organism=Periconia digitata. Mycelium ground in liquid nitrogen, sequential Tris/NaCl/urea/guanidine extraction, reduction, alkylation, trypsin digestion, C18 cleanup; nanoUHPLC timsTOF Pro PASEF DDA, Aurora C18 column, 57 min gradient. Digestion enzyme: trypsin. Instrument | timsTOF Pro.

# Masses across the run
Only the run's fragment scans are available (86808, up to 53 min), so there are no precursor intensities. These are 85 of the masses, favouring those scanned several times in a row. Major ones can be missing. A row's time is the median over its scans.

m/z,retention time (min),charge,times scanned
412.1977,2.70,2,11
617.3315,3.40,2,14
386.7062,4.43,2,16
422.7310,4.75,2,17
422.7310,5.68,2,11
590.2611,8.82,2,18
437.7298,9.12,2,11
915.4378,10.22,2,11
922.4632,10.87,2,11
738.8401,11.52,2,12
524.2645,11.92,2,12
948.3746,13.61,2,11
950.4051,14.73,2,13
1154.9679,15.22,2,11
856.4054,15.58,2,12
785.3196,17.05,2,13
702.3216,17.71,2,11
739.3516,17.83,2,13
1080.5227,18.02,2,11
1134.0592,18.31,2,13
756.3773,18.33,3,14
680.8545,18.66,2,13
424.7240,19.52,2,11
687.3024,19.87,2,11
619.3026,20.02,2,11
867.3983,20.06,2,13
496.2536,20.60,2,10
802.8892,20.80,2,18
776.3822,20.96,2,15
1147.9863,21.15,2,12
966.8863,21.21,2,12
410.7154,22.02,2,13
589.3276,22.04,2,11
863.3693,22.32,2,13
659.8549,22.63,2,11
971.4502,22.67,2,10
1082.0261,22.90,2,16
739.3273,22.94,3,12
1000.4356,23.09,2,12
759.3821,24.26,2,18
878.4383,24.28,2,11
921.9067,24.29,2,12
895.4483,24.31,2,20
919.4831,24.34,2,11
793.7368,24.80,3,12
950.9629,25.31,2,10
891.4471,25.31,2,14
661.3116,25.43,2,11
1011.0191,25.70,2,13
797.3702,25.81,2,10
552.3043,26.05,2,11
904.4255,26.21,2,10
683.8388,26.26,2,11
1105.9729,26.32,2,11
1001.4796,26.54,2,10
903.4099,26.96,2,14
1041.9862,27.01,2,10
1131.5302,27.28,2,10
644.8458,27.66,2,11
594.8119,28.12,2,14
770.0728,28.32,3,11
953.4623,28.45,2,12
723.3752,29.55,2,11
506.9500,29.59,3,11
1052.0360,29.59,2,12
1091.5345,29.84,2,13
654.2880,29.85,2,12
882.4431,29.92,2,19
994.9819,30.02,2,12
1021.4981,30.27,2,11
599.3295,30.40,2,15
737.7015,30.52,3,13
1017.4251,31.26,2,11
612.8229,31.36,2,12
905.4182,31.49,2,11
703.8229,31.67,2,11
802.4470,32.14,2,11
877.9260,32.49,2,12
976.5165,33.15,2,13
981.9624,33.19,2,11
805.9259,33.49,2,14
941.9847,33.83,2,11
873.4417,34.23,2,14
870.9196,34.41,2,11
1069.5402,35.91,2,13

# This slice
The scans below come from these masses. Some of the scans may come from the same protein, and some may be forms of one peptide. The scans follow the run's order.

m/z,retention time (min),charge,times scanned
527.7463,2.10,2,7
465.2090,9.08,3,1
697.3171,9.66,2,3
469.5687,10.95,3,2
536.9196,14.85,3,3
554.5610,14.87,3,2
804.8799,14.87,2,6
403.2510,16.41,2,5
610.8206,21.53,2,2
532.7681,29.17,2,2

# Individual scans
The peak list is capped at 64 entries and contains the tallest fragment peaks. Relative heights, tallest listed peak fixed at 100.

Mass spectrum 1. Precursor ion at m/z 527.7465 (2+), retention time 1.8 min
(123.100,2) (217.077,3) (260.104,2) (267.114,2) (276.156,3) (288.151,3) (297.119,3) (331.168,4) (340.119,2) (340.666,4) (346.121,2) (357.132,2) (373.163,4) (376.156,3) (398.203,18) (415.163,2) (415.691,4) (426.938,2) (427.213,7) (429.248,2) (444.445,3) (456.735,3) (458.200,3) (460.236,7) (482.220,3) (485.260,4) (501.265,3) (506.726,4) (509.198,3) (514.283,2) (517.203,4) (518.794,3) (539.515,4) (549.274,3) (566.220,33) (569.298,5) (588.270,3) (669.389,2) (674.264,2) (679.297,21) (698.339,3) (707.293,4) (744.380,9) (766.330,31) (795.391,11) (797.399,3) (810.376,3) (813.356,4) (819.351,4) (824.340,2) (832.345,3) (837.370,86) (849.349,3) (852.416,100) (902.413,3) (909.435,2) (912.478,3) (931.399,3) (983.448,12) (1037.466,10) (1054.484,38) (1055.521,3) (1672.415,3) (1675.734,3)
Ranking:
  AMGPEGVHEK (confidence 99%)
From: Ammonium transporter (PDIGIT_LOCUS8300, A0A9W4UFG2)
Interpreted peaks: y8 (852.416); p (1054.484); y7^2 (398.203); y9 (983.448); y7 (795.391); y5 (569.298); y6-18^2 (340.666); y2 (276.156); y6 (698.339); b3 (260.104); internal MGPE (415.163)

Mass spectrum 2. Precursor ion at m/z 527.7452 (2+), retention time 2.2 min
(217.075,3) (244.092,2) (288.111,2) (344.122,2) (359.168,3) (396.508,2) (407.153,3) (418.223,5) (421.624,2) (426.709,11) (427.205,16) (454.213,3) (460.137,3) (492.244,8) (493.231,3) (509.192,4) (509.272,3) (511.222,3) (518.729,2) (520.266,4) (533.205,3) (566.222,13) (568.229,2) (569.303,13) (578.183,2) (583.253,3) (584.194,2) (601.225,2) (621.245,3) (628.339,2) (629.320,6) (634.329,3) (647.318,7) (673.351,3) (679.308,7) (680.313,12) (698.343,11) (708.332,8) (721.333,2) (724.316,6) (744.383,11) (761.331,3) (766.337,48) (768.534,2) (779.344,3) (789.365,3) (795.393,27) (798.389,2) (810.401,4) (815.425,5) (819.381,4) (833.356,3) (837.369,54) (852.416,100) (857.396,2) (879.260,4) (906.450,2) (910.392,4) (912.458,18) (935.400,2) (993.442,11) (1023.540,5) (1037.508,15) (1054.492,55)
Same precursor as scan 1 and at about the same time. The peaks in common include scan 1's y5, y6, y7 and y8.
Ranking:
  AMGPEGVHEK (confidence 99%)
From: Ammonium transporter (PDIGIT_LOCUS8300, A0A9W4UFG2)
Interpreted peaks: y8 (852.416); p (1054.492); y7 (795.393); y5 (569.303); y8^2 (426.709); y6 (698.343); b8-18 (761.331); b8 (779.344)

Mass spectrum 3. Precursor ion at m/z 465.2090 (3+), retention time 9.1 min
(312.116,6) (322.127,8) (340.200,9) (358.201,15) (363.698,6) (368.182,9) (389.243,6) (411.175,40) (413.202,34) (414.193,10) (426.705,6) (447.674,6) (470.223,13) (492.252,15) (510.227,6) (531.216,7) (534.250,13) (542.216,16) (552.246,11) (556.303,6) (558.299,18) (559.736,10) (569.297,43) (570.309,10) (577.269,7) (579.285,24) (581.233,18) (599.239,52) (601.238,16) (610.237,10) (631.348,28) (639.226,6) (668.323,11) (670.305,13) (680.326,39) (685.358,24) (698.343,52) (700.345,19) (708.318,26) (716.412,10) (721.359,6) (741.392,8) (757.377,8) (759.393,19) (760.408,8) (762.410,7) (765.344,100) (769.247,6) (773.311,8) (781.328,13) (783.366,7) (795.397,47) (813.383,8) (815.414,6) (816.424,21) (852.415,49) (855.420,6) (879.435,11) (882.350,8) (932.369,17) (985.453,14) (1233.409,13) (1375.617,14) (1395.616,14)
Relative to scan 1, the neutral mass is about 339.13 Da heavier. The peaks in common include scan 1's y5, y6, y7 and y8. Shifted by that mass: that scan's b3 to 599.239 (b6 here).
Ranking:
  HAMAMGPEGVHEK (confidence 99%)
From: Ammonium transporter (PDIGIT_LOCUS8300, A0A9W4UFG2)
Interpreted peaks: y6 (698.343); b6 (599.239); y8 (852.415); y7 (795.397); y5 (569.297); b4 (411.175); y6-18 (680.326); y3 (413.202); b6-18 (581.233); b5 (542.216); b11^2 (559.736); b3-18 (322.127); b9 (882.350); y8^2 (426.705)

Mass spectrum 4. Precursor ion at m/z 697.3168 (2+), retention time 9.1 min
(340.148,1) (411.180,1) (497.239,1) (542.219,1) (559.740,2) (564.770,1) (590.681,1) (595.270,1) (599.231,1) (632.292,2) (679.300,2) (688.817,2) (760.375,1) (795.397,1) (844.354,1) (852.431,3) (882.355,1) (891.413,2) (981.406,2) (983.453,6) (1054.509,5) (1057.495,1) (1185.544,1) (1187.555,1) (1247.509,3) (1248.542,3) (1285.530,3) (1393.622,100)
Same neutral mass as scan 3, at another charge and at about the same time. Shared peaks include scan 3's b4, b5, b6, b9, b11^2, y7 and y8.
Ranking:
  HAMAMGPEGVHEK (confidence 99%)
From: Ammonium transporter (PDIGIT_LOCUS8300, A0A9W4UFG2)
Interpreted peaks: p (1393.622); y9 (983.453); y10 (1054.509); b12 (1247.509); y8 (852.431); b11^2 (559.740); p-17^2 (688.817); b4 (411.180); b5 (542.219); y11 (1185.544); b6 (599.231); b9 (882.355); y7 (795.397); b3 (340.148)

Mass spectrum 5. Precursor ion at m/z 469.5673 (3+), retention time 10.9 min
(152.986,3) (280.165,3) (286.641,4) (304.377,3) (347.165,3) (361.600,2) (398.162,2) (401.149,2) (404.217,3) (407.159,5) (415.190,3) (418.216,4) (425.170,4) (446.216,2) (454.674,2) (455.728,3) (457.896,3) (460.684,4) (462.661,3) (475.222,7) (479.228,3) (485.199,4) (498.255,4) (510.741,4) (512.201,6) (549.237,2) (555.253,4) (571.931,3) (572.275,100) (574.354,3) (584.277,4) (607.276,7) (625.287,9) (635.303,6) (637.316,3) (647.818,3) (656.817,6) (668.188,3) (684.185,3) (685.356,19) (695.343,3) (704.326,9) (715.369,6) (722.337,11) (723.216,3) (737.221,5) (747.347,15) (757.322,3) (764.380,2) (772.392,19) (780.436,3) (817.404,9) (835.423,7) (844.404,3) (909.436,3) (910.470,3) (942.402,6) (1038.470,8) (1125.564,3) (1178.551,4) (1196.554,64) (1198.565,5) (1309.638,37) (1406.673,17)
Ranking:
  PISAEHSIPQGDR (confidence 99%)
From: Ammonium transporter (PDIGIT_LOCUS8300, A0A9W4UFG2)
Interpreted peaks: y5 (572.275); y11 (1196.554); y12 (1309.638); y6 (685.356); y7 (772.392); b7 (722.337); b7-18 (704.326); b8-18 (817.404); b8 (835.423); y4 (475.222); b6 (635.303); y9-18^2 (510.741); y11-18 (1178.551); y5^2 (286.641); b5 (498.255); b8^2 (418.216); y5-17 (555.253); y3 (347.165); b3-18 (280.165); y8 (909.436); internal PQGD (398.162); y8-18^2 (446.216)

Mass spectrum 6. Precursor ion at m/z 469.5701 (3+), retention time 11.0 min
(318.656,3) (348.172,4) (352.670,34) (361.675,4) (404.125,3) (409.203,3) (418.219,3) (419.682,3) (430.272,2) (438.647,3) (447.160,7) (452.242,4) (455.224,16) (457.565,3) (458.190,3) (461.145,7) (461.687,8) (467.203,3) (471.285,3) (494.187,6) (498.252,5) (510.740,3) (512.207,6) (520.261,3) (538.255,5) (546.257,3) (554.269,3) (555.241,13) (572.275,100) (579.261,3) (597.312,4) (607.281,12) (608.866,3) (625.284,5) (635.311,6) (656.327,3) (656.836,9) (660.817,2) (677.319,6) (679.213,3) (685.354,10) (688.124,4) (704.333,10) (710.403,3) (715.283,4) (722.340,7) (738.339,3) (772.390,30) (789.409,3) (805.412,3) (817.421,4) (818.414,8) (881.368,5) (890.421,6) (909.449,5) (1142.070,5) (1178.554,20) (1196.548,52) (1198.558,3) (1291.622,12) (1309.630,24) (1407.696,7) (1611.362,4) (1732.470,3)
Same precursor as scan 5 and at about the same time. Shared peaks include that scan's b7, b8^2, y5, y6, y7, y8, y11 and y12.
Ranking:
  PISAEHSIPQGDR (confidence 99%)
From: Ammonium transporter (PDIGIT_LOCUS8300, A0A9W4UFG2)
Interpreted peaks: y5 (572.275); y11 (1196.548); b7-18^2 (352.670); y7 (772.390); y12 (1309.630); y11-18 (1178.554); y8^2 (455.224); y5-17 (555.241); y12-18 (1291.622); b7-18 (704.333); y6 (685.354); b7 (722.340); b6 (635.311); y8 (909.449); b5 (498.252); b7^2 (361.675); b8-18 (817.421); b8^2 (418.219); y10-18^2 (546.257); y4-17 (458.190); y9-18^2 (510.740); y5-18 (554.269)

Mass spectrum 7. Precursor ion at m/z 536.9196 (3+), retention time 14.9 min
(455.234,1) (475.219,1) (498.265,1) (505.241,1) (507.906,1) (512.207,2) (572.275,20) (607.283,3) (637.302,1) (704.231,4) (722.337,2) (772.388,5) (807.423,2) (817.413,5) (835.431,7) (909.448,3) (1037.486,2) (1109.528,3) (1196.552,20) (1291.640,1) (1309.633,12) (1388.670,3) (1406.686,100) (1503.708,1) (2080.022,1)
Compared with scan 6, this peptide measures about 202.05 Da heavier. Recurring here: scan 6's y5, y7, y8, y8^2, y11 and y12.
Ranking:
  SDPISAEHSIPQGDR (confidence 99%)
From: Ammonium transporter (PDIGIT_LOCUS8300, A0A9W4UFG2)
Interpreted peaks: y13 (1406.686); y5 (572.275); y11 (1196.552); y12 (1309.633); y7 (772.388); y8 (909.448); y13-18 (1388.670); y10 (1109.528); b10 (1037.486); y4 (475.219); y8^2 (455.234); y12-18 (1291.640); y14-18 (1503.708)

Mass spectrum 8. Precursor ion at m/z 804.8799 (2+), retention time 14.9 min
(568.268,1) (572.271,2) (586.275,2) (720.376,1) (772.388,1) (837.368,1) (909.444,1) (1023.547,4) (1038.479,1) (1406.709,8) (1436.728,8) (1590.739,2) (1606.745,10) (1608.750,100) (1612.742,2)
Same neutral mass as scan 7, at another charge and at about the same time. Recurring here: scan 7's y5, y7, y8 and y13.
Ranking:
  SDPISAEHSIPQGDR (confidence 90%)
From: Ammonium transporter (PDIGIT_LOCUS8300, A0A9W4UFG2)
Interpreted peaks: p (1608.750); y13 (1406.709); y5 (572.271); y7 (772.388); y9 (1038.479); b8 (837.368); y8 (909.444)

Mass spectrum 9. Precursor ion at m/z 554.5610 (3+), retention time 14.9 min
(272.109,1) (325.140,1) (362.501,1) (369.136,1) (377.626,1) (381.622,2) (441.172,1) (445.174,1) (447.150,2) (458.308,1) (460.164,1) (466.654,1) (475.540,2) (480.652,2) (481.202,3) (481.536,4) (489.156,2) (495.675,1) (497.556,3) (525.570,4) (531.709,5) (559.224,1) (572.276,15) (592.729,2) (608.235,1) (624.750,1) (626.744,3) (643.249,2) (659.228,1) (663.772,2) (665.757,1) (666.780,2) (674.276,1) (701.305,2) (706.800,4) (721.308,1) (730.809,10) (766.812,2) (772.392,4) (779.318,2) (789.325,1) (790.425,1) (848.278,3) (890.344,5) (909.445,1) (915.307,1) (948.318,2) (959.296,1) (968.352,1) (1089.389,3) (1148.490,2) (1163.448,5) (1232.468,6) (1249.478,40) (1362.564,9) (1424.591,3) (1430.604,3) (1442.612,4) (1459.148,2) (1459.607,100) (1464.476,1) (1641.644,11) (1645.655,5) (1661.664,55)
Compared with scan 8, this peptide measures about 52.92 Da heavier. Recurring here: that scan's y5, y7 and y8. Shifted by that mass: that scan's y13 to 1459.607.
Ranking:
  SDPISAEHSIPQGDR + an iron(III) ion in place of three protons (+52.911 Da) (site open) (confidence 90%)
From: Ammonium transporter (PDIGIT_LOCUS8300, A0A9W4UFG2)
Interpreted peaks: y13 (1459.607); p (1661.664); y11 (1249.478); y5 (572.276); y12 (1362.564); y11-17 (1232.468); y13-17 (1442.612); y7 (772.392); b9^2 (489.156); y14-17^2 (779.318); b9-18 (959.296); y13-18^2 (721.308); y8 (909.445)

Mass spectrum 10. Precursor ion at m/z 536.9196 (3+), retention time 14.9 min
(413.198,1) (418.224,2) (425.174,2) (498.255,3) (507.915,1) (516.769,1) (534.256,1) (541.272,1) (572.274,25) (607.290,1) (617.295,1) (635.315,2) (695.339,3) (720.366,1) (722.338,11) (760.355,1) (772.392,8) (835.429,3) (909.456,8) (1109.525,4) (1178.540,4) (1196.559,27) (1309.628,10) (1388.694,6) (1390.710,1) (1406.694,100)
The same precursor as scan 7 and at about the same time. Recurring here: that scan's y5, y7, y8, y10, y11, y12 and y13.
Ranking:
  SDPISAEHSIPQGDR (confidence 99%)
From: Ammonium transporter (PDIGIT_LOCUS8300, A0A9W4UFG2)
Interpreted peaks: y13 (1406.694); y11 (1196.559); y5 (572.274); y12 (1309.628); y7 (772.392); y8 (909.456); y13-18 (1388.694); y11-18 (1178.540); y10 (1109.525); internal PISAE (498.255); y13-17^2 (695.339); internal PISAEH (635.315); internal SAEH (425.174); y14^3 (507.915); b4 (413.198)

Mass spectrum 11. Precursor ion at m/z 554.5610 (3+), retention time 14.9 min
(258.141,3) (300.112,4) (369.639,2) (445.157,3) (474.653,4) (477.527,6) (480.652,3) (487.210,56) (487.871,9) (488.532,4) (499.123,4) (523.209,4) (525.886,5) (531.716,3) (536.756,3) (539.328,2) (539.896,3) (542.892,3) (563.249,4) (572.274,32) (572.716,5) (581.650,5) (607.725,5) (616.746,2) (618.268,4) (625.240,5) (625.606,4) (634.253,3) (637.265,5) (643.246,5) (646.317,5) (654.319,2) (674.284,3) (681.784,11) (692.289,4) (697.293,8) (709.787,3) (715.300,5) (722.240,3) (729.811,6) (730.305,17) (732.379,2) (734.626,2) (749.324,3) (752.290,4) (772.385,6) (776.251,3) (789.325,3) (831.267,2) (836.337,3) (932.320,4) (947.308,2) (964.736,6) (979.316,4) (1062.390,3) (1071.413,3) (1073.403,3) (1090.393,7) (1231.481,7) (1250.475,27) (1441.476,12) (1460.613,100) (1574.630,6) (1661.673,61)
Ranking:
  SDPISAEHSIPQGDR, carrying an iron(III) ion in place of three protons (+52.911 Da) at an undetermined site (confidence 40%)
  another sequence or form (confidence 60%)
From: Ammonium transporter (PDIGIT_LOCUS8300, A0A9W4UFG2), if the peptide is right
Interpreted peaks: y5 (572.274); y13^2 (730.305); y12^2 (681.784); b10 (1090.393); y7 (772.385); y14 (1574.630); y11^2 (625.240); y10-18^2 (572.716)

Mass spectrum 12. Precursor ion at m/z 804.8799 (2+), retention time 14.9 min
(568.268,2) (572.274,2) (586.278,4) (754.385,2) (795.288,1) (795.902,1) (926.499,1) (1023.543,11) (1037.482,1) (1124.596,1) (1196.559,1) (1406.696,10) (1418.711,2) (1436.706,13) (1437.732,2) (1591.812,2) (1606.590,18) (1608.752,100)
Same neutral mass as scan 7, in a different charge state and at about the same time. The peaks in common include that scan's b10, y5, y11 and y13.
Ranking:
  SDPISAEHSIPQGDR (confidence 60%)
  another sequence or form (confidence 40%)
From: Ammonium transporter (PDIGIT_LOCUS8300, A0A9W4UFG2), if the peptide is right
Interpreted peaks: p (1608.752); y13 (1406.696); y5 (572.274); y7-18 (754.385); y11 (1196.559); b10 (1037.482)

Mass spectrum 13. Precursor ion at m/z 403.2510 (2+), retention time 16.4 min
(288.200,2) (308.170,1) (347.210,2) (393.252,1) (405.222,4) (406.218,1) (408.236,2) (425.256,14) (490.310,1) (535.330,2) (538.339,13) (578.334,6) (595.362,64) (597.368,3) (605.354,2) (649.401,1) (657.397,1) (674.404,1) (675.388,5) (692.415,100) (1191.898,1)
Ranking:
  IPGLHLR (confidence 99%)
From: Ammonium transporter (PDIGIT_LOCUS8300, A0A9W4UFG2)
Interpreted peaks: y6 (692.415); y5 (595.362); y3 (425.256); y4 (538.339); y5-17 (578.334); y6-17 (675.388); internal PGLH (405.222); y3-17 (408.236); y2 (288.200); internal GLH (308.170)

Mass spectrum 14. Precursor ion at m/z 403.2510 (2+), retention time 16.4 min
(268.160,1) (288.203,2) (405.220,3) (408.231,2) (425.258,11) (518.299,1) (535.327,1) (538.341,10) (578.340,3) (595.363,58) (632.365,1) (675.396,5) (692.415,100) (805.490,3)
Same precursor as scan 13 and at about the same time. The peaks in common include that scan's y2, y3, y4, y5 and y6.
Ranking:
  IPGLHLR (confidence 99%)
From: Ammonium transporter (PDIGIT_LOCUS8300, A0A9W4UFG2)
Interpreted peaks: y6 (692.415); y5 (595.363); y3 (425.258); y4 (538.341); y5-17 (578.340); internal PGLH (405.220); y2 (288.203); y3-17 (408.231); b3 (268.160); b5 (518.299)

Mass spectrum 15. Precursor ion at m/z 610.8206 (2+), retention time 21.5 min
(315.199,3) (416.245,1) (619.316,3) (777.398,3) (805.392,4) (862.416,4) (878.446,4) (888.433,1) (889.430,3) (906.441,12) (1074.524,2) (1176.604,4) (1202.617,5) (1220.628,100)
Ranking:
  RDYLAWTPAK (confidence 90%)
From: Ammonium transporter (PDIGIT_LOCUS8300, A0A9W4UFG2)
Interpreted peaks: p (1220.628); b7 (906.441); b6 (805.392); a7 (878.446); b5 (619.316); a6 (777.398); y3 (315.199); b9 (1074.524); b7-18 (888.433); y4 (416.245)

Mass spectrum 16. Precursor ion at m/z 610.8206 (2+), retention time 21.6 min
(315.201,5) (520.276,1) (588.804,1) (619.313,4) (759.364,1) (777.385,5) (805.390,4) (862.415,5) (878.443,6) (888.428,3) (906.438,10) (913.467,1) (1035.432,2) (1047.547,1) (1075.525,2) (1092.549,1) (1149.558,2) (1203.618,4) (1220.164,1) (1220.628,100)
The same precursor as scan 15 and at about the same time. Shared peaks include that scan's b5, b6, b7 and y3.
Ranking:
  RDYLAWTPAK (confidence 90%)
From: Ammonium transporter (PDIGIT_LOCUS8300, A0A9W4UFG2)
Interpreted peaks: b7 (906.438); y3 (315.201); b6 (805.390); b5 (619.313); b7-18 (888.428)

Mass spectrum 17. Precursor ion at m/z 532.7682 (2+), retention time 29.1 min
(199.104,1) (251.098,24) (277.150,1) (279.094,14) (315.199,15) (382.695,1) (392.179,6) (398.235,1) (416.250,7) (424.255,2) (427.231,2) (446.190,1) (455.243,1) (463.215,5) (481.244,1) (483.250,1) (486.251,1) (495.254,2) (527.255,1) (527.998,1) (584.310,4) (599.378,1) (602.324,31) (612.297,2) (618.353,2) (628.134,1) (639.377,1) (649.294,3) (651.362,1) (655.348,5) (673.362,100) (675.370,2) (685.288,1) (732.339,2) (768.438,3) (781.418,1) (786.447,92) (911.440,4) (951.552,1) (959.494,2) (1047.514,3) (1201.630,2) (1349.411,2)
Against scan 15, this peptide measures about 156.10 Da lighter. Recurring here: that scan's y3 and y4. Moved by the same mass: scan 15's b5 to 463.215 (b4 here), b6 to 649.294 (b5 here).
Ranking:
  DYLAWTPAK (confidence 99%)
From: Ammonium transporter (PDIGIT_LOCUS8300, A0A9W4UFG2)
Interpreted peaks: y6 (673.362); y7 (786.447); y5 (602.324); a2 (251.098); y3 (315.199); b2 (279.094); y4 (416.250); b3 (392.179); y6-18 (655.348); b4 (463.215); y5-18 (584.310); y7-18 (768.438); b5 (649.294); b6-18 (732.339); y4-18 (398.235)

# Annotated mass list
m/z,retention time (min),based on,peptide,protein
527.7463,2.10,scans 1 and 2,AMGPEGVHEK,Ammonium transporter (A0A9W4UFG2)
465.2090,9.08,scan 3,HAMAMGPEGVHEK,Ammonium transporter (A0A9W4UFG2)
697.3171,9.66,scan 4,HAMAMGPEGVHEK,Ammonium transporter (A0A9W4UFG2)
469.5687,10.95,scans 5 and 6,PISAEHSIPQGDR,Ammonium transporter (A0A9W4UFG2)
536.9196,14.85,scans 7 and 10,SDPISAEHSIPQGDR,Ammonium transporter (A0A9W4UFG2)
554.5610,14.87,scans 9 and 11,"SDPISAEHSIPQGDR plus an iron(III) ion in place of three protons (+52.911 Da), site not determined",Ammonium transporter (A0A9W4UFG2)
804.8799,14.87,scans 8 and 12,SDPISAEHSIPQGDR,Ammonium transporter (A0A9W4UFG2)
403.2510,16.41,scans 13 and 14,IPGLHLR,Ammonium transporter (A0A9W4UFG2)
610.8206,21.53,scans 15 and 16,RDYLAWTPAK,Ammonium transporter (A0A9W4UFG2)
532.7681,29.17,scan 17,DYLAWTPAK,Ammonium transporter (A0A9W4UFG2)

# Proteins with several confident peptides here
- Scans 1, 2, 3, 4, 5, 6, 7, 8, 9, 10, 13, 14, 15, 16 and 17: 7 peptides of Ammonium transporter (PDIGIT_LOCUS8300, A0A9W4UFG2). These scans cover residues 417-423, 450-474 and 506-518 of its 526 residues. Scans 11 and 12 may belong here too.